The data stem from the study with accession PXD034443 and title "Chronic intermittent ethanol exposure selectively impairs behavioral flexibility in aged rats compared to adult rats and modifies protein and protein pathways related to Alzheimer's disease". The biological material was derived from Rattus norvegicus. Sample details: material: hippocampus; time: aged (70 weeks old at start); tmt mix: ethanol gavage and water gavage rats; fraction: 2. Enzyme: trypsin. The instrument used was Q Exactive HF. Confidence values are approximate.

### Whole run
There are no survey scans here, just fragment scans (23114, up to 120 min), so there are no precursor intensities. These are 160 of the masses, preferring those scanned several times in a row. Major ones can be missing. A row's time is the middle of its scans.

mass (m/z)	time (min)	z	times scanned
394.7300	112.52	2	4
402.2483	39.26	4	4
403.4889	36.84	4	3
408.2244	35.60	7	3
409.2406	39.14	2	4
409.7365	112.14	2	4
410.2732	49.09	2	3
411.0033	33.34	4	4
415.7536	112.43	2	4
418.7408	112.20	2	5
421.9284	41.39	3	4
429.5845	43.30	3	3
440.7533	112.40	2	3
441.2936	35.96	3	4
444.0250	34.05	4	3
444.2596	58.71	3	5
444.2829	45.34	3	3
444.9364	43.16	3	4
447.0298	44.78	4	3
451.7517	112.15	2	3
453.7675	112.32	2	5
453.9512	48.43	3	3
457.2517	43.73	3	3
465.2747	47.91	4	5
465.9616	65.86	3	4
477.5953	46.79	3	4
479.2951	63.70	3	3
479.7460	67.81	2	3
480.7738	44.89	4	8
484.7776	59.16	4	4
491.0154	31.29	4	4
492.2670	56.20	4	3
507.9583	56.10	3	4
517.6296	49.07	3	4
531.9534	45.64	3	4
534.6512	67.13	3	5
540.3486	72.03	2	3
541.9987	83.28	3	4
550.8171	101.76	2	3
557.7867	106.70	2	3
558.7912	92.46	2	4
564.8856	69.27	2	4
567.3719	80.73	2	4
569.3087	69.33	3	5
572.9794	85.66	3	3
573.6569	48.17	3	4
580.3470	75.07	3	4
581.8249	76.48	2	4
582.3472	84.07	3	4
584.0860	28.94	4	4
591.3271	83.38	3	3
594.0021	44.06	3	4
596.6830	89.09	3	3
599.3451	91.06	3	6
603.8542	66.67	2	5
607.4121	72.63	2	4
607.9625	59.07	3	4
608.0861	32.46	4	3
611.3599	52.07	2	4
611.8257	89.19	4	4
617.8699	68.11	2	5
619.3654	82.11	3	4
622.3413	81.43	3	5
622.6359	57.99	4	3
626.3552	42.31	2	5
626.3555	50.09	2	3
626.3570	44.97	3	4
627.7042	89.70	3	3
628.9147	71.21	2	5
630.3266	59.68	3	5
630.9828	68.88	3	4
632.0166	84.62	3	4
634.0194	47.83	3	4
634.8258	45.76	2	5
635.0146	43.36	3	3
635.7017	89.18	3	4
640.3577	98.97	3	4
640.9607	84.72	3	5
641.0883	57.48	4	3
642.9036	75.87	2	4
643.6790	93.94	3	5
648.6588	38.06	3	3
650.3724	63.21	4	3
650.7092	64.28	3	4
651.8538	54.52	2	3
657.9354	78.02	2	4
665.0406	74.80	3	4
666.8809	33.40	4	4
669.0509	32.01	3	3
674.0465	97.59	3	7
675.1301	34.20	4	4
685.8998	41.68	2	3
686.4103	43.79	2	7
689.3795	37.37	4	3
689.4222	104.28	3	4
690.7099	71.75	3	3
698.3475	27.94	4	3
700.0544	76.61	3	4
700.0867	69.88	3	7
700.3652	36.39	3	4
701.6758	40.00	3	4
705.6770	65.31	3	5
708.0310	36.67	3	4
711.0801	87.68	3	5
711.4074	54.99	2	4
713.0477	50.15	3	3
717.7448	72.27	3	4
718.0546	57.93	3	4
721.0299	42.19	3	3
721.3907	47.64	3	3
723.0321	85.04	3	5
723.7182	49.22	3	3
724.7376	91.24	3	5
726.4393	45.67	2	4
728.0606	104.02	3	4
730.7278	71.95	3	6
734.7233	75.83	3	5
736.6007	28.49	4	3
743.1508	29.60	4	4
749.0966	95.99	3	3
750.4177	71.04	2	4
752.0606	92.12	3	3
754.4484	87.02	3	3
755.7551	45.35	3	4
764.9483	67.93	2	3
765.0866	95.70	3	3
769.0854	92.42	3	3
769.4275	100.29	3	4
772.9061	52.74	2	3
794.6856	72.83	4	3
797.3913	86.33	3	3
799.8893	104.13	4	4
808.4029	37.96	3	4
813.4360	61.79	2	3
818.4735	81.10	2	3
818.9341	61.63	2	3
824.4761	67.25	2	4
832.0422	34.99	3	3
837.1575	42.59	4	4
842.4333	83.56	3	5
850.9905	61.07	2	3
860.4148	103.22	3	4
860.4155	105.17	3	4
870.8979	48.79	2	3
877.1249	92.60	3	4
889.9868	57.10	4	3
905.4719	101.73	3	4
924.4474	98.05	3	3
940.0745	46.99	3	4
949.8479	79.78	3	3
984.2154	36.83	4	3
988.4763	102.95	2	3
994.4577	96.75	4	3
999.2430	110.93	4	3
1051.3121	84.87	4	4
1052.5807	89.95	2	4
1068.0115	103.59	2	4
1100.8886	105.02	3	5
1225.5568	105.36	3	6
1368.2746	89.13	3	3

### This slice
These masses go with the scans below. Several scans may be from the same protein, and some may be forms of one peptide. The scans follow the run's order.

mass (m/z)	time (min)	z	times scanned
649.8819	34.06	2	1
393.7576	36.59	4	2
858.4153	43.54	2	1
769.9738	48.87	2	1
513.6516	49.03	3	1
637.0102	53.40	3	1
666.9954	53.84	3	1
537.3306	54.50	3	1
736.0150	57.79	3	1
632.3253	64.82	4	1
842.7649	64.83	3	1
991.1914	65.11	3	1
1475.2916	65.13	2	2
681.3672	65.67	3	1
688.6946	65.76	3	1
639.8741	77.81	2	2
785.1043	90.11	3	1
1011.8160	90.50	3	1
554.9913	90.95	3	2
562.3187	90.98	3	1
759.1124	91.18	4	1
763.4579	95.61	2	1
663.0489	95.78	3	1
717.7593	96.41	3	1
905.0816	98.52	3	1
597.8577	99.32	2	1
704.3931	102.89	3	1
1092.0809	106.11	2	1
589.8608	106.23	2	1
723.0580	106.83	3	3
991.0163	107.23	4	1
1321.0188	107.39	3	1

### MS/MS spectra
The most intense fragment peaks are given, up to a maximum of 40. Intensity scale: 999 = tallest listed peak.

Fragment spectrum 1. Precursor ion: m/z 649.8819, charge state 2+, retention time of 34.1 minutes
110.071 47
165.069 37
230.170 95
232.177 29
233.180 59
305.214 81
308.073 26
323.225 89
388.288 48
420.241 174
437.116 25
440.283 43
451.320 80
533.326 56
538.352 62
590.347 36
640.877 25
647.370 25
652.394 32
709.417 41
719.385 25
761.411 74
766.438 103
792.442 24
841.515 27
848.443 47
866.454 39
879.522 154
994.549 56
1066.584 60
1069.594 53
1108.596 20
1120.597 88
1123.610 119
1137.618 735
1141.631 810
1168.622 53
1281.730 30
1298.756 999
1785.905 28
Likeliest peptide: [TMTpro]-DLGGNSK[TMTpro] - 99%
From: Isocitrate dehydrogenase [NAD] subunit alpha, mitochondrial (Idh3a, Q99NA5)
What each peak is: {"p": 1298.756, "b1": 420.241, "y6": 879.522, "y5": 766.438, "cleaved tag": 305.214, "y1": 451.320, "b5": 761.411, "y2": 538.352, "b2": 533.326, "b6": 848.443, "y4": 709.417, "b3": 590.347, "y3": 652.394, "p-H2O^2": 640.877, "b4": 647.370}

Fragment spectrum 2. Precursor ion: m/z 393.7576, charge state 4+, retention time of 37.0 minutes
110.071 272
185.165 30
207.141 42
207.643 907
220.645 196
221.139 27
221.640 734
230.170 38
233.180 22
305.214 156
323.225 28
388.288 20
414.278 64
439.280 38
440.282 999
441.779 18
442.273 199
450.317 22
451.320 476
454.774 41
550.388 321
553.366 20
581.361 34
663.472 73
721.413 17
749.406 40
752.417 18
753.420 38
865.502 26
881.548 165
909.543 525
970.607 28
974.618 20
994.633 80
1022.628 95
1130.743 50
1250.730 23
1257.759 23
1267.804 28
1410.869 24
Likeliest peptide: [TMTpro]-RELLALVK[TMTpro] and a sodium ion in place of a proton (+21.982 Da), position not fixed by the fragments - 40%
From: CDK5 regulatory subunit-associated protein 3 (Cdk5rap3, Q9JLH7), if the peptide is right
What each peak is: {"b5": 909.543, "y1": 451.320, "y2": 550.388, "a5": 881.548, "cleaved tag": 305.214, "b6": 1022.628, "a6": 994.633, "y3": 663.472}

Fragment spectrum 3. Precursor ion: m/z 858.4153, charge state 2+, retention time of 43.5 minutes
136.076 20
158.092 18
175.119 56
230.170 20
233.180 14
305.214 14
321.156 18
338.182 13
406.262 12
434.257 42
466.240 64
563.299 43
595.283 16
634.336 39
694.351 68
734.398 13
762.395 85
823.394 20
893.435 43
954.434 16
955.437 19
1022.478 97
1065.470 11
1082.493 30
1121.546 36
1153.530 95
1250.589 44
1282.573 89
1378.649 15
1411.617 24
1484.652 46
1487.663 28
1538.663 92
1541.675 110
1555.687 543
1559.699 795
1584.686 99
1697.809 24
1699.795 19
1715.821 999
Likeliest peptide: [TMTpro]-EEAQMEVEQYR - 99%
From: V-type proton ATPase subunit G (Atp6v1g2, F7EMR7)
What each peak is: {"p": 1715.821, "b6": 1022.478, "y9": 1153.530, "y10": 1282.573, "b4": 762.395, "y5": 694.351, "y3": 466.240, "y1": 175.119, "b8": 1250.589, "b5": 893.435, "b2": 563.299, "b1": 434.257, "b3": 634.336, "b7": 1121.546, "y8": 1082.493, "immonium Y": 136.076, "y6": 823.394, "y7 13C": 955.437, "y1-NH3": 158.092, "y2-NH3": 321.156, "y7": 954.434, "y4": 595.283, "b9": 1378.649, "cleaved tag": 305.214, "y2": 338.182, "a4": 734.398, "a1": 406.262, "y8-NH3": 1065.470}

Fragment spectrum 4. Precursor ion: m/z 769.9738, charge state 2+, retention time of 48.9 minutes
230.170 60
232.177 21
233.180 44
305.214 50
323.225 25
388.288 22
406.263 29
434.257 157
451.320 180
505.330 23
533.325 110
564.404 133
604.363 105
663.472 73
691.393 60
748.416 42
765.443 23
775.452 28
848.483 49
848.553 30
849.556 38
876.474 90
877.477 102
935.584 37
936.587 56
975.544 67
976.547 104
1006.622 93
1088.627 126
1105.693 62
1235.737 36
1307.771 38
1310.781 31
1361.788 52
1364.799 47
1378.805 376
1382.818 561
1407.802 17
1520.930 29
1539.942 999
Likeliest peptide: [TMTpro]-EVASGQVLK[TMTpro] - 99%
From: RCG46046 (Astn1, A6ID38)
What each peak is: {"y1": 451.320, "b1": 434.257, "y2": 564.404, "b8": 1088.627, "b2": 533.325, "b3": 604.363, "y7": 1006.622, "b6": 876.474, "y3": 663.472, "b7": 975.544, "y8": 1105.693, "b4": 691.393, "cleaved tag": 305.214, "a6": 848.483, "b5": 748.416, "y6": 935.584, "y5": 848.553, "a1": 406.263, "a2": 505.330}

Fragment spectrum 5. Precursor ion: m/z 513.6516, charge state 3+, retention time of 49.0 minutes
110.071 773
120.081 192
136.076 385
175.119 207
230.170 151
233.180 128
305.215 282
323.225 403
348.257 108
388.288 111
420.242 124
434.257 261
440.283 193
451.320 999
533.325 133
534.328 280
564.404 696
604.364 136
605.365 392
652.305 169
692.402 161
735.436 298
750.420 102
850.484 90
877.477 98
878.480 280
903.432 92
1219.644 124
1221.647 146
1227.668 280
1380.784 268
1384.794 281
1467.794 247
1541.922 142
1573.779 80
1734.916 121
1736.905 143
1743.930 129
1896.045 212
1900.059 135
Same neutral mass as scan 4, at another charge and at about the same time. Recurring here: that scan's b1, b2, b3, y1 and y2.
Likeliest peptide: [TMTpro]-EVASGQVLK[TMTpro] - 98%
From: RCG46046 (Astn1, A6ID38)
What each peak is: {"y1": 451.320, "y2": 564.404, "cleaved tag": 305.215, "b1": 434.257, "b3": 604.364, "b2": 533.325}

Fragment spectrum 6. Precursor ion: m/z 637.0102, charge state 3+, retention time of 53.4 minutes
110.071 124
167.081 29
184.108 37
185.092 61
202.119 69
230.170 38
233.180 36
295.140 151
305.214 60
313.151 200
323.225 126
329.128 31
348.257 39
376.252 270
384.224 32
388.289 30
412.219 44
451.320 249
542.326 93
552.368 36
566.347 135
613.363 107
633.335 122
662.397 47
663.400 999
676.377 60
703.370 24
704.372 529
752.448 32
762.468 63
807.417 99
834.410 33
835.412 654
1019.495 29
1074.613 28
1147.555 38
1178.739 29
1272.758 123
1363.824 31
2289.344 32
Likeliest peptide: [TMTpro]-APC[Carbamidomethyl]AMPSQVPDK[TMTpro] - 99%
From: RCG46046 (Astn1, A6ID38)
What each peak is: {"y3": 663.400, "b5": 835.412, "b4": 704.372, "b1": 376.252, "y1": 451.320, "int(PSQ)": 313.151, "int(PSQ-H2O)": 295.140, "y2": 566.347, "b3": 633.335, "a5": 807.417, "y4": 762.468, "int(PS)": 185.092, "a4": 676.377, "cleaved tag": 305.214, "int(PSQV)": 412.219, "a1": 348.257, "b8": 1147.555, "int(PC[Carbamidomethyl]A)": 329.128, "int(PS-H2O)": 167.081, "b7": 1019.495, "y7": 1074.613}

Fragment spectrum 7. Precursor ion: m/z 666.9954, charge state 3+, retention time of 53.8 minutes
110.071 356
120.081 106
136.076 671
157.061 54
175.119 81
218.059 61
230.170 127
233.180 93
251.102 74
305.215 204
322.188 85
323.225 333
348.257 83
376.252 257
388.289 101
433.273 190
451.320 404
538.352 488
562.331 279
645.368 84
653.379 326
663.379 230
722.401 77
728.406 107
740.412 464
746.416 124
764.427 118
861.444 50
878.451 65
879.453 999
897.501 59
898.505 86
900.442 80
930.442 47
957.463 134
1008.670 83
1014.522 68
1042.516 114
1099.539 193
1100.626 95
Likeliest peptide: [TMTpro]-AWTTDYGC[Carbamidomethyl]SDSK[TMTpro] - 99%
From: Prolyl endopeptidase (Prep, O70196)
What each peak is: {"b5": 879.453, "immonium Y": 136.076, "y2": 538.352, "y4": 740.412, "y1": 451.320, "y3": 653.379, "b2": 562.331, "b1": 376.252, "b3": 663.379, "cleaved tag": 305.215, "b7": 1099.539, "y6": 957.463, "b4-H2O": 746.416, "b4": 764.427, "b6": 1042.516, "b3-H2O": 645.368, "a1": 348.257, "y5": 900.442, "y4-H2O": 722.401, "a6": 1014.522, "int(GC[Carbamidomethyl])": 218.059, "b5-H2O": 861.444}

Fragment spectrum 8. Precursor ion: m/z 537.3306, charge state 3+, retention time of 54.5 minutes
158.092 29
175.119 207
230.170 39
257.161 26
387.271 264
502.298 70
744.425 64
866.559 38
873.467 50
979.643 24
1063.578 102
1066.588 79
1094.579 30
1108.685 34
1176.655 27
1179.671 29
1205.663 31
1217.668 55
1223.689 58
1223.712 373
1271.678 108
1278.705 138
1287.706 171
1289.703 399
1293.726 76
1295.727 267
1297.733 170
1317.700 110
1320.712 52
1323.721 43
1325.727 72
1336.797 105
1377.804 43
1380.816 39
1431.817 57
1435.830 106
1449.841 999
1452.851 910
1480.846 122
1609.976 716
Likeliest peptide: [TMTpro]-K[TMTpro]ELEDLVR - 99%
From: NAD-dependent protein deacetylase sirtuin-2 (Sirt2, Q5RJQ4)
What each peak is: {"p": 1609.976, "b5": 1223.712, "y3": 387.271, "y1": 175.119, "b6": 1336.797, "y4": 502.298, "y6": 744.425, "y7": 873.467, "b2": 866.559, "b4": 1108.685, "y1-NH3": 158.092, "y2-NH3": 257.161, "b3": 979.643}

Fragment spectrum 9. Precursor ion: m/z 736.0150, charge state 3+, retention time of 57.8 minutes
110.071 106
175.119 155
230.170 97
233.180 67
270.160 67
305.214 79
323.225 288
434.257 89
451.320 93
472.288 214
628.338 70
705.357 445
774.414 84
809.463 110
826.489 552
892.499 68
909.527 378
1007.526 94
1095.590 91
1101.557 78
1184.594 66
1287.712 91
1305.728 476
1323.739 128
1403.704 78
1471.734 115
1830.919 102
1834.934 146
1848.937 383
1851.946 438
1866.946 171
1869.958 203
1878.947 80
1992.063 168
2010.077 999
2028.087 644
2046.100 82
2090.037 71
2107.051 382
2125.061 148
Likeliest peptide: unknown

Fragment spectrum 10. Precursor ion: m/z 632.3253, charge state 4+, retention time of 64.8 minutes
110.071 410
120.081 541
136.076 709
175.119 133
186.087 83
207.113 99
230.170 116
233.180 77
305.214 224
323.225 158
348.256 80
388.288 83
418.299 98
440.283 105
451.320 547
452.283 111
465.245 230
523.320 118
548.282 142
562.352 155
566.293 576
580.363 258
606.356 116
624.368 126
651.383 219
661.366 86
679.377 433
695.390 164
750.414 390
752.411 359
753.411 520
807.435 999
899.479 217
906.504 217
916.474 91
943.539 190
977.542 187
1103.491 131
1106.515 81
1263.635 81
Likeliest peptide: [TMTpro]-C[Carbamidomethyl]TIAGVAYGQSSQFGDEK[TMTpro] - 99%
From: Phospholipid-transporting ATPase (Atp8a1, A6JDA0)
What each peak is: {"b5": 807.435, "immonium Y": 136.076, "b2": 566.293, "y1": 451.320, "immonium F": 120.081, "b3": 679.377, "b4": 750.414, "y4": 752.411, "y2": 580.363, "b1": 465.245, "cleaved tag": 305.214, "a3": 651.383, "y5": 899.479, "b6": 906.504, "b7": 977.542, "y3": 695.390, "y2-H2O": 562.352, "b2-H2O": 548.282, "b3-H2O": 661.366, "int(GQ)": 186.087, "p^2": 1263.635}

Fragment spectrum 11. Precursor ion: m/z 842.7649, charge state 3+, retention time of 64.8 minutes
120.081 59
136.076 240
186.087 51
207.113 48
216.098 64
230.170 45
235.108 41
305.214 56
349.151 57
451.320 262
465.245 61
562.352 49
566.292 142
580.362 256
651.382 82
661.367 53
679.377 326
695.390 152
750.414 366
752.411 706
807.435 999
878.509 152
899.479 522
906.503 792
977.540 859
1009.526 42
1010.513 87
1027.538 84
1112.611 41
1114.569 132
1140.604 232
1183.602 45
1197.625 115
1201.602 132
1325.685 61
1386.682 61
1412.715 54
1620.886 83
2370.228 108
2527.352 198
Same neutral mass as scan 10, in a different charge state and at about the same time. Shared peaks include scan 10's b5, b6, b7, y1, y2, y3, y4 and y5.
Likeliest peptide: [TMTpro]-C[Carbamidomethyl]TIAGVAYGQSSQFGDEK[TMTpro] - 99%
From: Phospholipid-transporting ATPase (Atp8a1, A6JDA0)
What each peak is: {"b5": 807.435, "b7": 977.540, "b6": 906.503, "y4": 752.411, "y5": 899.479, "b4": 750.414, "b3": 679.377, "y1": 451.320, "y2": 580.362, "immonium Y": 136.076, "b8": 1140.604, "y3": 695.390, "a6": 878.509, "b2": 566.292, "y7": 1114.569, "y8": 1201.602, "b9": 1197.625, "y6-NH3": 1010.513, "y6": 1027.538, "a3": 651.382, "int(QS)": 216.098, "y10": 1386.682, "b1": 465.245, "b10": 1325.685, "immonium F": 120.081, "int(YGQ)": 349.151, "cleaved tag": 305.214, "b11": 1412.715, "b3-H2O": 661.367, "int(GQ)": 186.087, "y2-H2O": 562.352, "int(AY-CO)": 207.113, "y8-H2O": 1183.602, "y6-H2O": 1009.526, "int(AY)": 235.108, "a8": 1112.611}

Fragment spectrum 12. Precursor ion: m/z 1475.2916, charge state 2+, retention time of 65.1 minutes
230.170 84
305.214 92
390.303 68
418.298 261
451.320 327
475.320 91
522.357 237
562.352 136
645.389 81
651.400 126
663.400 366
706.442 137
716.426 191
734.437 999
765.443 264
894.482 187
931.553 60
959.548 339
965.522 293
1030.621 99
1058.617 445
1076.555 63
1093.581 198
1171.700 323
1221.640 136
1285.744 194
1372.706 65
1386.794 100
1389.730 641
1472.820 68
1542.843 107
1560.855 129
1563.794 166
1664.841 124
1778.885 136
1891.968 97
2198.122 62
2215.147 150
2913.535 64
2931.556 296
Likeliest peptide: [TMTpro]-LGSTAPQVLNTSSPAQQAENEAK[TMTpro] - 99%
From: NSFL1 cofactor p47 (Nsfl1c, O35987)
What each peak is: {"b5": 734.437, "y10": 1389.730, "b8": 1058.617, "b4": 663.400, "b7": 959.548, "y1": 451.320, "b9": 1171.700, "y6": 965.522, "y4": 765.443, "b1": 418.298, "y2": 522.357, "y7": 1093.581, "b10": 1285.744, "b5-H2O": 716.426, "y5": 894.482, "y12": 1563.794, "a5": 706.442, "y14": 1778.885, "b3": 562.352, "y8": 1221.640, "b13": 1560.855, "y3": 651.400, "y13": 1664.841, "b13-H2O": 1542.843, "b11": 1386.794, "a8": 1030.621, "y15": 1891.968, "cleaved tag": 305.214, "b2": 475.320, "b4-H2O": 645.389, "a1": 390.303, "y10-NH3": 1372.706, "y7-NH3": 1076.555, "y18-H2O": 2198.122, "a7": 931.553}

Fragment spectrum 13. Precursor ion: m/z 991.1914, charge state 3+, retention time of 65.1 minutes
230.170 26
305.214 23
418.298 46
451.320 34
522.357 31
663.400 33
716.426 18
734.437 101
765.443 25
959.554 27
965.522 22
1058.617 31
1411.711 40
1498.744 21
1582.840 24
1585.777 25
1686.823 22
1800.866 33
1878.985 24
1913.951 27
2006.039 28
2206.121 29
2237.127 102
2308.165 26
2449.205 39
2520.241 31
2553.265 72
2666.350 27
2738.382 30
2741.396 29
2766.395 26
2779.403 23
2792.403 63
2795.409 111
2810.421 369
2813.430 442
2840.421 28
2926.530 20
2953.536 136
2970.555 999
Likeliest peptide: no peptide assigned

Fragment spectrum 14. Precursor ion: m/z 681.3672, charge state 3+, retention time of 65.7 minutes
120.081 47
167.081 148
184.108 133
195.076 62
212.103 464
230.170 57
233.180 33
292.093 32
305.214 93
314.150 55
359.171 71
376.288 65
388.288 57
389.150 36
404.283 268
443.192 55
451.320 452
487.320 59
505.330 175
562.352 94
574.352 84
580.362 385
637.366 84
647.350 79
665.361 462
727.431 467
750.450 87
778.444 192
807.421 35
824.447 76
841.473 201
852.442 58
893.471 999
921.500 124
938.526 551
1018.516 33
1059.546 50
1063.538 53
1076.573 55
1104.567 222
Likeliest peptide: [TMTpro]-VTC[Carbamidomethyl]IDPNPNFEK[TMTpro] - 99%
From: Thiol methyltransferase 1A (Tmt1a, Q3KRE2)
What each peak is: {"b5": 893.471, "y5": 938.526, "y3": 727.431, "int(PN)": 212.103, "b3": 665.361, "y1": 451.320, "y2": 580.362, "b1": 404.283, "b7": 1104.567, "y4": 841.473, "b4": 778.444, "b2": 505.330, "int(PN-CO)": 184.108, "y5-NH3": 921.500, "y2-H2O": 562.352, "cleaved tag": 305.214, "a4": 750.450, "a3": 637.366, "b3-H2O": 647.350, "y4-NH3": 824.447, "int(PNF)": 359.171, "a1": 376.288, "b2-H2O": 487.320, "a7": 1076.573, "immonium F": 120.081, "int(C[Carbamidomethyl]ID)": 389.150}

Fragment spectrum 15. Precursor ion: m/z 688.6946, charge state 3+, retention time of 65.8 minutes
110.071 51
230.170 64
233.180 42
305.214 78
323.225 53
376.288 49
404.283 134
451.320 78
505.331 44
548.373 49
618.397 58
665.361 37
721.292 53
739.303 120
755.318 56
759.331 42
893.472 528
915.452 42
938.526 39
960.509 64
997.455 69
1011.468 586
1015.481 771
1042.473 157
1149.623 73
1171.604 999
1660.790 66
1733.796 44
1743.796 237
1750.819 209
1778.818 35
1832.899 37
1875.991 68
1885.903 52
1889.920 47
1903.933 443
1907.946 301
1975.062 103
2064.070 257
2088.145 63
Likeliest peptide: [TMTpro]-VTC[Carbamidomethyl]IDPNPNFEK[TMTpro], carrying a sodium ion in place of a proton (+21.982 Da) at an undetermined site - 40%
From: Thiol methyltransferase 1A (Tmt1a, Q3KRE2), if the peptide is right
What each peak is: {"p": 2064.070, "b1": 404.283, "y1": 451.320, "cleaved tag": 305.214, "y7": 1149.623, "y11": 1660.790, "a1": 376.288, "b2": 505.331, "b5": 915.452, "y5": 938.526, "b3": 665.361}

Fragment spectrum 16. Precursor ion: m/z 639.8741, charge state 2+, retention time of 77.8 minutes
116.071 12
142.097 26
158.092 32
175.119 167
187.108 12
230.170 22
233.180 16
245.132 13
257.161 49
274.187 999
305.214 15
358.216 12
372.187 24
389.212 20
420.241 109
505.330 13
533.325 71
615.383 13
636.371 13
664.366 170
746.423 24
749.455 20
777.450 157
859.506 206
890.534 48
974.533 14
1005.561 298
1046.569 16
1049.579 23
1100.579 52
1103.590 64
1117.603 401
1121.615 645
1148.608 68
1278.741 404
Likeliest peptide: [TMTpro]-DIMLIDVR - 99%
From: Thiosulfate sulfurtransferase like domain containing 3 (Tstd3, A0ABK0LHM8)
What each peak is: {"y2": 274.187, "p": 1278.741, "b6": 1005.561, "y7": 859.506, "b3": 664.366, "y1": 175.119, "b4": 777.450, "b1": 420.241, "b2": 533.325, "y2-NH3": 257.161, "b5": 890.534, "y1-NH3": 158.092, "y6": 746.423, "y3-NH3": 372.187, "a4": 749.455, "y3": 389.212, "cleaved tag": 305.214, "a2": 505.330, "a3": 636.371, "int(IM)": 245.132, "y5": 615.383, "int(IML)": 358.216}

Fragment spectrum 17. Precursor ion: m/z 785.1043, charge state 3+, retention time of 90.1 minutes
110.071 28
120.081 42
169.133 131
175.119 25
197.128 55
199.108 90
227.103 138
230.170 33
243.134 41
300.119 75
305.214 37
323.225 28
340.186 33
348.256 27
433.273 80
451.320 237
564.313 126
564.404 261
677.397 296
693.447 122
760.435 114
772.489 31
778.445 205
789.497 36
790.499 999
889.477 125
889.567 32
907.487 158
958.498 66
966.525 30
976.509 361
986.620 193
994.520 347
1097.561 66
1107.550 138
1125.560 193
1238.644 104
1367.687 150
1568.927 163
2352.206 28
Likeliest peptide: [TMTpro]-QMLTESMLEPVPELK[TMTpro] - 99%
From: Ubiquitin conjugation factor E4 (Ube4b, A0A8I6GAW9)
What each peak is: {"y4": 790.499, "b6-H2O": 976.509, "b6": 994.520, "b3": 677.397, "y2": 564.404, "y1": 451.320, "b4": 778.445, "y6": 986.620, "b7": 1125.560, "b5": 907.487, "b9": 1367.687, "b7-H2O": 1107.550, "int(EP)": 227.103, "int(PV-CO)": 169.133, "b2": 564.313, "b5-H2O": 889.477, "y3": 693.447, "b4-H2O": 760.435, "b8": 1238.644, "int(EP-CO)": 199.108, "b1": 433.273, "a7": 1097.561, "int(PV)": 197.128, "int(LE)": 243.134, "cleaved tag": 305.214, "int(LEP)": 340.186, "y5": 889.567, "y4-H2O": 772.489, "a6": 966.525}

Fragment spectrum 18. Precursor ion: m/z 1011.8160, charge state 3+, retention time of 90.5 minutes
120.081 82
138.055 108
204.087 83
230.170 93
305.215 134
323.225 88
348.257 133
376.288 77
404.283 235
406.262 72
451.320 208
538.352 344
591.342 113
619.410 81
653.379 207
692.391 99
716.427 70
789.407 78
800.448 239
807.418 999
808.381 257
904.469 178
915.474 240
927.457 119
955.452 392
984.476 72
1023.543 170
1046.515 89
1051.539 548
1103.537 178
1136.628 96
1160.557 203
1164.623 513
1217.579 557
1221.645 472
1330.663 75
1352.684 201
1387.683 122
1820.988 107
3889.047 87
Likeliest peptide: [TMTpro]-TGQTDPFLGMM[Oxidation]M[Oxidation]GLGGGMDFDSK[TMTpro] - 95%
From: NAD-dependent protein deacetylase sirtuin-2 (Sirt2, Q5RJQ4)
What each peak is: {"b5": 807.418, "y9": 1217.579, "b7": 1051.539, "b8": 1164.623, "b9": 1221.645, "y2": 538.352, "y5": 915.474, "y4": 800.448, "y1": 451.320, "y3": 653.379, "y8": 1160.557, "b10": 1352.684, "y7": 1103.537, "b6": 904.469, "a7": 1023.543, "cleaved tag": 305.215, "y11": 1387.683, "b3": 591.342, "b4": 692.391, "a8": 1136.628, "y6": 1046.515, "immonium F": 120.081, "b5-H2O": 789.407, "y10": 1330.663, "b1": 406.262}

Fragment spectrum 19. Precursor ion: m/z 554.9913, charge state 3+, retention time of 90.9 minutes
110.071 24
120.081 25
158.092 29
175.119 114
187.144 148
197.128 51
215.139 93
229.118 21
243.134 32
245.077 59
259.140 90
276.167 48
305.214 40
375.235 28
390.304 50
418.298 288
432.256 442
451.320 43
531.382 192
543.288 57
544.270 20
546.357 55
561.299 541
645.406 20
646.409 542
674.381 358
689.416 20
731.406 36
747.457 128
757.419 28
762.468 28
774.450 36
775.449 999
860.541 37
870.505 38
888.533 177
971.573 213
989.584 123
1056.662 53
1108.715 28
Likeliest peptide: [TMTpro]-LLDELTLEGVTR - 99%
From: NAD-dependent protein deacetylase sirtuin-2 (Sirt2, Q5RJQ4)
What each peak is: {"b4": 775.449, "b3": 646.409, "y5": 561.299, "y4": 432.256, "y6": 674.381, "b1": 418.298, "b6-H2O": 971.573, "b2": 531.382, "b5": 888.533, "int(LT-CO)": 187.144, "a4": 747.457, "b6": 989.584, "y1": 175.119, "int(LT)": 215.139, "y2-NH3": 259.140, "int(DE)": 245.077, "y5-H2O": 543.288, "int(LT-H2O)": 197.128, "a1": 390.304, "y2": 276.167, "cleaved tag": 305.214, "y8-H2O": 870.505, "a5": 860.541, "int(EL)": 243.134, "y1-NH3": 158.092, "y3": 375.235, "y7-H2O": 757.419, "int(LD)": 229.118, "y5-NH3": 544.270}

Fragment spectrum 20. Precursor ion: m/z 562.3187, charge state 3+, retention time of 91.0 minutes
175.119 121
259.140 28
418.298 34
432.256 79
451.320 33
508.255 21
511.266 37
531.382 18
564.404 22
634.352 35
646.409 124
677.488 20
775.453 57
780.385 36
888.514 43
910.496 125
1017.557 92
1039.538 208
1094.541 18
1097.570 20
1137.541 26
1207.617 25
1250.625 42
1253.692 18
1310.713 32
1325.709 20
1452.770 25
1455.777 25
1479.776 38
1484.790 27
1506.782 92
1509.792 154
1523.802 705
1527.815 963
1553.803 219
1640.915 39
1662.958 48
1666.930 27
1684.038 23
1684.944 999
Compared with scan 19, this peptide measures about 21.98 Da heavier. Recurring here: scan 19's b1, b2, b3, y1 and y4.
Likeliest peptide: [TMTpro]-LLDELTLEGVTR and a sodium ion in place of a proton (+21.982 Da), position not fixed by the fragments - 90%
From: NAD-dependent protein deacetylase sirtuin-2 (Sirt2, Q5RJQ4)
What each peak is: {"p": 1684.944, "y9": 1039.538, "b3": 646.409, "y1": 175.119, "y4": 432.256, "y8": 888.514, "y11-NH3": 1250.625, "y9-H2O^2": 511.266, "b1": 418.298, "b9": 1310.713, "y2-NH3": 259.140, "y10-NH3": 1137.541, "b8": 1253.692, "b2": 531.382}

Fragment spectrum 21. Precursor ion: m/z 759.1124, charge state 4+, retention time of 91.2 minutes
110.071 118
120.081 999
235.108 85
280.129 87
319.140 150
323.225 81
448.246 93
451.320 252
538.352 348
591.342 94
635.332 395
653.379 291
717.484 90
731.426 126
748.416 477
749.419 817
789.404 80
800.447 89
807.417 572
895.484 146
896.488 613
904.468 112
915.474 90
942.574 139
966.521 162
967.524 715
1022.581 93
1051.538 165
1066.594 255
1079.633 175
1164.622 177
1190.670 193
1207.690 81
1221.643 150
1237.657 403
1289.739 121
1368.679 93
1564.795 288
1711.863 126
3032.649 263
Likeliest peptide: [TMTpro]-TGQTDPFLGM[Oxidation]MMGLGGGM[Oxidation]DFDSK[TMTpro] - 35%; or [TMTpro]-TGQTDPFLGM[Oxidation]MM[Oxidation]GLGGGMDFDSK[TMTpro] - 25%; or [TMTpro]-TGQTDPFLGM[Oxidation]M[Oxidation]MGLGGGMDFDSK[TMTpro] - 20%
Localization is not certain.
From: NAD-dependent protein deacetylase sirtuin-2 (Sirt2, Q5RJQ4)
What each peak is under the best match: {"immonium F": 120.081, "b5": 807.417, "y2": 538.352, "y3": 653.379, "y1": 451.320, "b8": 1164.622, "b7": 1051.538, "b9": 1221.643, "b6": 904.468, "b3": 591.342, "b10": 1368.679, "y5": 915.474, "y4": 800.447, "b5-H2O": 789.404}

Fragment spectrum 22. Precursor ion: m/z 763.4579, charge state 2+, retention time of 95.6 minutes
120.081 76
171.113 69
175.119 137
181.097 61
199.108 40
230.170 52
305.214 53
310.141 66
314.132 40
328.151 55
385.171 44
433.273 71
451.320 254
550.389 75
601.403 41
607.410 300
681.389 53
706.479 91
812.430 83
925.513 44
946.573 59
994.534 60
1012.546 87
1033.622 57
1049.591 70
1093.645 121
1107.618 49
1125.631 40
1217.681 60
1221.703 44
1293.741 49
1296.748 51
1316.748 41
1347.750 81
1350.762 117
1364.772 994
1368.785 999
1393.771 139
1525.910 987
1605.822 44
Likeliest peptide: [TMTpro]-QFTMISLIIR - 99%
From: RCG46046 (Astn1, A6ID38)
What each peak is: {"p": 1525.910, "y1": 175.119, "y9": 1093.645, "b6": 1012.546, "b4": 812.430, "immonium F": 120.081, "b1": 433.273, "b6-H2O": 994.534, "y8": 946.573, "b3": 681.389, "cleaved tag": 305.214, "b7-H2O": 1107.618, "b5": 925.513, "y5": 601.403, "b7": 1125.631}

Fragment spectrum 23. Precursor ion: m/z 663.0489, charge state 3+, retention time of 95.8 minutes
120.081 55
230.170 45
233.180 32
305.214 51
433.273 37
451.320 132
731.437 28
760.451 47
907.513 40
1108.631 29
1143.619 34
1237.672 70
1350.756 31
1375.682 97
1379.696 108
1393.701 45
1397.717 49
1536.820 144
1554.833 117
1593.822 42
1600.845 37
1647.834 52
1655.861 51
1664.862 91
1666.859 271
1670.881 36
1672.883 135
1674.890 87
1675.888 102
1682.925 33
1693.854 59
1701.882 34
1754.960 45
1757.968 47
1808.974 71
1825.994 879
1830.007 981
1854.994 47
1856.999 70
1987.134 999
Likeliest peptide: [TMTpro]-QAVQILEELADK[TMTpro] plus a sodium ion in place of a proton (+21.982 Da), site not determined - 40%
From: Endophilin-A2 (Sh3gl1, O35964), if the peptide is right
What each peak is: {"p": 1987.134, "b11": 1536.820, "y1": 451.320, "b8": 1237.672, "cleaved tag": 305.214, "b1": 433.273, "y7": 1143.619, "b9": 1350.756, "b4": 731.437}

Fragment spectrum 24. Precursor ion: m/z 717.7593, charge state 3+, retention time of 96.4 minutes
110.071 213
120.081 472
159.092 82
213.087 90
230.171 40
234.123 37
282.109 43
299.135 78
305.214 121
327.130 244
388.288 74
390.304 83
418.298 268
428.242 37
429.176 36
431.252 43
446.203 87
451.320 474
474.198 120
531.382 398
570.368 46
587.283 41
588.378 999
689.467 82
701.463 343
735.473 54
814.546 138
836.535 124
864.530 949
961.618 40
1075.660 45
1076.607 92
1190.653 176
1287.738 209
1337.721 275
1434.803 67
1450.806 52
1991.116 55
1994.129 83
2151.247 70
Likeliest peptide: [TMTpro]-IIWFPDNFLIHK[TMTpro] - 99%
From: WASH complex subunit 4 (Washc4, A0ABK0LHS6)
What each peak is: {"y2": 588.378, "b4": 864.530, "y1": 451.320, "immonium F": 120.081, "b2": 531.382, "y3": 701.463, "b8": 1337.721, "b1": 418.298, "int(PDN)": 327.130, "immonium H": 110.071, "y8": 1287.738, "b7": 1190.653, "y4": 814.546, "a4": 836.535, "cleaved tag": 305.214, "int(FPDN)": 474.198, "b6": 1076.607, "int(PD)": 213.087, "a1": 390.304, "a3": 689.467, "immonium W": 159.092, "p": 2151.247, "y9": 1434.803, "b9": 1450.806, "y2-H2O": 570.368, "y6": 1075.660, "int(PDNFL)": 587.283, "y5": 961.618}

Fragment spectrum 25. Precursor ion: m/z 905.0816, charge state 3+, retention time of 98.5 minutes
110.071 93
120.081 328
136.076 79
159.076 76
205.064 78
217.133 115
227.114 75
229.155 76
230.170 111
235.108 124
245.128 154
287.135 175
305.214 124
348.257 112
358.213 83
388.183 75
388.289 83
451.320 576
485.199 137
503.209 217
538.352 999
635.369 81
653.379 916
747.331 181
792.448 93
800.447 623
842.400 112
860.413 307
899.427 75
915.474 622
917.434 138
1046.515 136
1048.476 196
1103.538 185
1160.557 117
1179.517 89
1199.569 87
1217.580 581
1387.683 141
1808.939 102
Relative to scan 18, the neutral mass is about 320.20 Da lighter. Shared peaks include that scan's y3, y4, y5, y6, y7, y8, y9 and y11.
Likeliest peptide: TGQTDPFLGMMM[Oxidation]GLGGGMDFDSK[TMTpro] - 95%
From: NAD-dependent protein deacetylase sirtuin-2 (Sirt2, Q5RJQ4)
What each peak is: {"y2": 538.352, "y3": 653.379, "y4": 800.447, "y5": 915.474, "y9": 1217.580, "y1": 451.320, "immonium F": 120.081, "b8": 860.413, "b5": 503.209, "b10": 1048.476, "y7": 1103.538, "b7": 747.331, "b3": 287.135, "int(PF)": 245.128, "y11": 1387.683, "b9": 917.434, "b5-H2O": 485.199, "y6": 1046.515, "cleaved tag": 305.214, "y8": 1160.557, "int(PF-CO)": 217.133, "b8-H2O": 842.400, "b11": 1179.517, "y9-H2O": 1199.569, "int(PFL)": 358.213, "y3-H2O": 635.369, "int(M[Oxidation]G)": 205.064, "b2": 159.076, "b4": 388.183, "b9-H2O": 899.427}

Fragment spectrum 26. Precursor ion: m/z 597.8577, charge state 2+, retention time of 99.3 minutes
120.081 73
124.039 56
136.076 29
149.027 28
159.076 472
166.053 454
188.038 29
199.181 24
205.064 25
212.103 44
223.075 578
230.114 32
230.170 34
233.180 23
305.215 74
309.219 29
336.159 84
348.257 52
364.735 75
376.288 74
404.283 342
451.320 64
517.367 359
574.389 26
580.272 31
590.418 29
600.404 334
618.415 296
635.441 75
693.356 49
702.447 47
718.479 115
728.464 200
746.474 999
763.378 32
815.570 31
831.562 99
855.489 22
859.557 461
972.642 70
Likeliest peptide: [TMTpro]-VLTQLLGM[Oxidation] - 99%
From: V-type proton ATPase subunit G (Atp6v1g2, F7EMR7)
What each peak is: {"b4": 746.474, "y2": 223.075, "y2-CH4SO": 159.076, "b5": 859.557, "y1": 166.053, "b2": 517.367, "b1": 404.283, "b3-H2O": 600.404, "b3": 618.415, "b4-H2O": 728.464, "a4": 718.479, "a5": 831.562, "y3": 336.159, "cleaved tag": 305.215, "a1": 376.288, "b6": 972.642, "int(TQ-H2O)": 212.103, "int(TQ)": 230.114, "a3": 590.418, "y2-H2O": 205.064}

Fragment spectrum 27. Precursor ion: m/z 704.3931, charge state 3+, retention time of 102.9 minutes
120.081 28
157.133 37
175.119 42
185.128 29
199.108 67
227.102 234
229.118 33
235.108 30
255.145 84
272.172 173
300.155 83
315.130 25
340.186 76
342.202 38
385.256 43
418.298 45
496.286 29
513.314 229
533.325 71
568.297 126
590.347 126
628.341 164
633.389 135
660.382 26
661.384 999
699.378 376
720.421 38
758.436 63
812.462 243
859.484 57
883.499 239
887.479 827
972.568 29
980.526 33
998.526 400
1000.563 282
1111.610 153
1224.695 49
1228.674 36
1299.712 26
Likeliest peptide: [TMTpro]-LDGAPELLDALADQLPR - 99%
From: Fibrinogen C domain containing 1 (Fibcd1, D4ADA1)
What each peak is: {"b4": 661.384, "b6": 887.479, "y9": 998.526, "y6": 699.378, "b7": 1000.563, "y7": 812.462, "y8": 883.499, "int(PE)": 227.102, "y4": 513.314, "y2": 272.172, "y5": 628.341, "y10": 1111.610, "a4": 633.389, "int(PELLD)": 568.297, "b3": 590.347, "y2-NH3": 255.145, "int(LDA)": 300.155, "int(PEL)": 340.186, "b2": 533.325, "int(PE-CO)": 199.108, "b5": 758.436, "a6": 859.484, "y11": 1224.695, "b1": 418.298, "y3": 385.256, "y1": 175.119, "int(LLD)": 342.202, "int(AL-CO)": 157.133, "b9": 1228.674, "int(LD)": 229.118, "a7": 972.568, "int(AL)": 185.128, "y4-NH3": 496.286, "b10": 1299.712, "int(ADQ)": 315.130}

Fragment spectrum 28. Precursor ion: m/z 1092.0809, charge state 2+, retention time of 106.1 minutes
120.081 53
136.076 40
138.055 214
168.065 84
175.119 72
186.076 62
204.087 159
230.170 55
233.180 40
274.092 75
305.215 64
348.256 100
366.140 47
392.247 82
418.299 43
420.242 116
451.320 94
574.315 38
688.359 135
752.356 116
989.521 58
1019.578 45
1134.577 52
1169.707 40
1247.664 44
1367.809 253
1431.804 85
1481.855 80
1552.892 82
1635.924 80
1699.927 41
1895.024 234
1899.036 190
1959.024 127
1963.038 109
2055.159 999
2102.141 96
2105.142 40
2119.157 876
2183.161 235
Likeliest peptide: [TMTpro]-DM[Oxidation]ANPTALLLSAVMM[Oxidation]LR - 45%; or [TMTpro]-DM[Oxidation]ANPTALLLSAVM[Oxidation]MLR - 40%
Localization is not certain.
From: Isocitrate dehydrogenase [NAD] subunit alpha, mitochondrial (Idh3a, Q99NA5)
What each peak is under the best match: {"y13-CH4SO": 1367.809, "p": 2183.161, "b4-CH4SO": 688.359, "b1": 420.242, "b4": 752.356, "y13": 1431.804, "a1": 392.247, "y15-CH4SO": 1552.892, "y14-CH4SO": 1481.855, "y1": 175.119, "cleaved tag": 305.215, "b8": 1134.577, "b9": 1247.664, "y16-CH4SO": 1699.927, "y11-CH4SO": 1169.707, "b3-CH4SO": 574.315}

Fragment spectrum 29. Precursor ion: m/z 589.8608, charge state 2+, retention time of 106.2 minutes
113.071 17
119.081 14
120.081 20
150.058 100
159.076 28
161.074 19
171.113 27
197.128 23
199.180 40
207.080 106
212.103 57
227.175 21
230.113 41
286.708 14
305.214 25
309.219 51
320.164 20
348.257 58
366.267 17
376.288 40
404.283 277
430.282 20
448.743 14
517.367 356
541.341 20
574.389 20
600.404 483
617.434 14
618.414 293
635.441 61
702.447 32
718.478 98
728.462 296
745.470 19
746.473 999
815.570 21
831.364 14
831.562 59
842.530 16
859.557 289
Compared with scan 26, this peptide measures about 15.99 Da lighter. The peaks in common include that scan's b1, b2, b3, b4 and b5. Moved by the same mass: that scan's y1 to 150.058, y2 to 207.080, y3 to 320.164.
Likeliest peptide: [TMTpro]-VLTQLLGM - 99%
From: V-type proton ATPase subunit G (Atp6v1g2, F7EMR7)
What each peak is: {"b4": 746.473, "b3-H2O": 600.404, "b2": 517.367, "b4-H2O": 728.462, "b3": 618.414, "b5": 859.557, "b1": 404.283, "y2": 207.080, "y1": 150.058, "a4": 718.478, "a5": 831.562, "int(TQ-H2O)": 212.103, "int(TQ)": 230.113, "a1": 376.288, "int(LL-CO)": 199.180, "int(LG)": 171.113, "cleaved tag": 305.214, "int(LL)": 227.175, "y3": 320.164, "b5-NH3": 842.530}

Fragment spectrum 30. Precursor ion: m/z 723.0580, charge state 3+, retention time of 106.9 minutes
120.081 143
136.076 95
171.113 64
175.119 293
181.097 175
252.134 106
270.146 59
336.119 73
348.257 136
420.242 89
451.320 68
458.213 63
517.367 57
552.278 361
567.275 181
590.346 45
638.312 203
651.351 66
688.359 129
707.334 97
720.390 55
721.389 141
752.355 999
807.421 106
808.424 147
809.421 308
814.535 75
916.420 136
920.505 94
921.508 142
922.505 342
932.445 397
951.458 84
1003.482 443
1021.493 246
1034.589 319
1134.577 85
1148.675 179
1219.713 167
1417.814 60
Likeliest peptide: [TMTpro]-DM[Oxidation]ANPTALLLSAVMMLR - 99%
From: Isocitrate dehydrogenase [NAD] subunit alpha, mitochondrial (Idh3a, Q99NA5)
What each peak is: {"b4": 752.355, "b7-H2O": 1003.482, "b6-H2O": 932.445, "y1": 175.119, "b7": 1021.493, "b3": 638.312, "b2": 567.275, "b4-CH4SO": 688.359, "y7": 807.421, "int(PTA-H2O)": 252.134, "y8": 920.505, "b1": 420.242, "b8": 1134.577, "int(AV)": 171.113, "int(PTA)": 270.146, "y6": 720.390}

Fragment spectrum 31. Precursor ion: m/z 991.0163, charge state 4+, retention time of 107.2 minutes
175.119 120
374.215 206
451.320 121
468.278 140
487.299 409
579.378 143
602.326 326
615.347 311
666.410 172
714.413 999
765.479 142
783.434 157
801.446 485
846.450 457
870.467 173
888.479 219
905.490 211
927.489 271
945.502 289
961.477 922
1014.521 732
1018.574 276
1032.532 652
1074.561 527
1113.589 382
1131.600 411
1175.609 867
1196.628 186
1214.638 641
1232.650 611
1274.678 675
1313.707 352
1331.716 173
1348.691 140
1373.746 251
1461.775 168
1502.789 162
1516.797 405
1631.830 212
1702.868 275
Likeliest peptide: [TMTpro]-YFVSSGSVTVNADSSVQLLAEEVVTLDMLDLGAAR - 99%
From: ATP synthase F(1) complex subunit delta, mitochondrial (Atp5f1d, P35434)
What each peak is: {"b3": 714.413, "y9": 961.477, "y11": 1175.609, "b7-H2O": 1014.521, "y12": 1274.678, "b7": 1032.532, "b9-H2O": 1214.638, "b9": 1232.650, "y10": 1074.561, "b4": 801.446, "y8": 846.450, "b8": 1131.600, "y5": 487.299, "b12": 1516.797, "b8-H2O": 1113.589, "b10-H2O": 1313.707, "y6": 602.326, "b2": 615.347, "b6": 945.502, "y16": 1702.868, "b6-H2O": 927.489, "y13": 1373.746, "b5": 888.479, "b13": 1631.830, "y4": 374.215, "b10": 1331.716, "b5-H2O": 870.467, "y14": 1502.789, "b4-H2O": 783.434, "b1": 468.278, "y1": 175.119}

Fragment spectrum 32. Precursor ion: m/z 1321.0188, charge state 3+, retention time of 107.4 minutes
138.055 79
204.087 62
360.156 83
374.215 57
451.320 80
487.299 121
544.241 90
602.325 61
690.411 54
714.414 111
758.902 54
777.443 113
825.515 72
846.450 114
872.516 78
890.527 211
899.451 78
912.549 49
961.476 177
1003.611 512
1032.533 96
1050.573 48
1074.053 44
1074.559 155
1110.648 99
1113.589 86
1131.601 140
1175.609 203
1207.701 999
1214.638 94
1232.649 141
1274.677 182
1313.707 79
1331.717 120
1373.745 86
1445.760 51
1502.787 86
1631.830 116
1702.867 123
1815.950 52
Same neutral mass as scan 31, at another charge and at about the same time. Recurring here: that scan's y8, y9, y10, y11, y12, y13, y14 and y16.
Likeliest peptide: [TMTpro]-YFVSSGSVTVNADSSVQLLAEEVVTLDMLDLGAAR - 99%
From: ATP synthase F(1) complex subunit delta, mitochondrial (Atp5f1d, P35434)
What each peak is: {"y11": 1175.609, "y12": 1274.677, "y9": 961.476, "y10": 1074.559, "b9": 1232.649, "b8": 1131.601, "y16": 1702.867, "y5": 487.299, "b10": 1331.717, "b13": 1631.830, "y8": 846.450, "b3": 714.414, "b7": 1032.533, "b9-H2O": 1214.638, "y13": 1373.745, "y14": 1502.787, "b8-H2O": 1113.589, "int(LDM)": 360.156, "b10-H2O": 1313.707, "y6": 602.325, "y4": 374.215, "y17": 1815.950, "b11": 1445.760}

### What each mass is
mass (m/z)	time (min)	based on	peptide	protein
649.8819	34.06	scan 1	[TMTpro]-DLGGNSK[TMTpro]	Idh3a
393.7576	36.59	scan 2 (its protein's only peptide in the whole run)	[TMTpro]-RELLALVK[TMTpro] plus a sodium ion in place of a proton (+21.982 Da), site not determined (only a guess)	Cdk5rap3, if the peptide is right (rests on one peptide)
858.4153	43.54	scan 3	[TMTpro]-EEAQMEVEQYR	Atp6v1g2
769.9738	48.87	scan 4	[TMTpro]-EVASGQVLK[TMTpro]	Astn1
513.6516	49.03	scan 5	[TMTpro]-EVASGQVLK[TMTpro]	Astn1
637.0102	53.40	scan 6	[TMTpro]-APC[Carbamidomethyl]AMPSQVPDK[TMTpro]	Astn1
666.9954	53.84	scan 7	[TMTpro]-AWTTDYGC[Carbamidomethyl]SDSK[TMTpro]	Prep
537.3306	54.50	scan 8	[TMTpro]-K[TMTpro]ELEDLVR	Sirt2
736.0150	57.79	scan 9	unlabelled	-
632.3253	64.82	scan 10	[TMTpro]-C[Carbamidomethyl]TIAGVAYGQSSQFGDEK[TMTpro]	Atp8a1
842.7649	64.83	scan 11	[TMTpro]-C[Carbamidomethyl]TIAGVAYGQSSQFGDEK[TMTpro]	Atp8a1
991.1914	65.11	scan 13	unlabelled	-
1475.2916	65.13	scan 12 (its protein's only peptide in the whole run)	[TMTpro]-LGSTAPQVLNTSSPAQQAENEAK[TMTpro]	Nsfl1c (rests on one peptide)
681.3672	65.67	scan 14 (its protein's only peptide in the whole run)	[TMTpro]-VTC[Carbamidomethyl]IDPNPNFEK[TMTpro]	Tmt1a (rests on one peptide)
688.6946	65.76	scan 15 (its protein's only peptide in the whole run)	[TMTpro]-VTC[Carbamidomethyl]IDPNPNFEK[TMTpro] + a sodium ion in place of a proton (+21.982 Da) (site open) (only a guess)	Tmt1a, if the peptide is right (rests on one peptide)
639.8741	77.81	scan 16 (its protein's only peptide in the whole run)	[TMTpro]-DIMLIDVR	Tstd3 (rests on one peptide)
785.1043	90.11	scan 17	[TMTpro]-QMLTESMLEPVPELK[TMTpro]	Ube4b
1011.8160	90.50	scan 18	[TMTpro]-TGQTDPFLGMM[Oxidation]M[Oxidation]GLGGGMDFDSK[TMTpro]	Sirt2
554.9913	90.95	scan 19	[TMTpro]-LLDELTLEGVTR	Sirt2
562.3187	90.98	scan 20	[TMTpro]-LLDELTLEGVTR, carrying a sodium ion in place of a proton (+21.982 Da) at an undetermined site	Sirt2
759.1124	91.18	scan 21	[TMTpro]-TGQTDPFLGM[Oxidation]MMGLGGGM[Oxidation]DFDSK[TMTpro] (site uncertain)	Sirt2
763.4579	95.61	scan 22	[TMTpro]-QFTMISLIIR	Astn1
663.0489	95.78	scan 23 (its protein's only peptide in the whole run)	[TMTpro]-QAVQILEELADK[TMTpro] plus a sodium ion in place of a proton (+21.982 Da), site not determined (only a guess)	Sh3gl1, if the peptide is right (rests on one peptide)
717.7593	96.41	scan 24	[TMTpro]-IIWFPDNFLIHK[TMTpro]	Washc4
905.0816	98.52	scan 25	TGQTDPFLGMMM[Oxidation]GLGGGMDFDSK[TMTpro]	Sirt2
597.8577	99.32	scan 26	[TMTpro]-VLTQLLGM[Oxidation]	Atp6v1g2
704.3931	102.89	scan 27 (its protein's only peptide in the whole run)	[TMTpro]-LDGAPELLDALADQLPR	Fibcd1 (rests on one peptide)
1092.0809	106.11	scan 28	[TMTpro]-DM[Oxidation]ANPTALLLSAVMM[Oxidation]LR (site uncertain)	Idh3a
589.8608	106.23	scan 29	[TMTpro]-VLTQLLGM	Atp6v1g2
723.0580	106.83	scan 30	[TMTpro]-DM[Oxidation]ANPTALLLSAVMMLR	Idh3a
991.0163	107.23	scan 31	[TMTpro]-YFVSSGSVTVNADSSVQLLAEEVVTLDMLDLGAAR	Atp5f1d
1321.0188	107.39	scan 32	[TMTpro]-YFVSSGSVTVNADSSVQLLAEEVVTLDMLDLGAAR	Atp5f1d

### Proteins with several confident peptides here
- Scans 1, 28 and 30: 2 peptides of Isocitrate dehydrogenase [NAD] subunit alpha, mitochondrial (Idh3a, Q99NA5). These scans cover residues 300-316 and 344-350 of its 366 residues.
- Scans 3, 26 and 29: 2 peptides of V-type proton ATPase subunit G (Atp6v1g2, F7EMR7). These scans cover residues 38-48 and 95-102 of its 118 residues.
- Scans 4, 5, 6 and 22: 3 peptides of RCG46046 (Astn1, A6ID38). These scans cover residues 746-754 and 1099-1120 of its 1302 residues.
- Scans 8, 18, 19, 20, 21 and 25: 3 peptides of NAD-dependent protein deacetylase sirtuin-2 (Sirt2, Q5RJQ4). These scans cover residues 21-32, 253-275 and 301-308 of its 350 residues.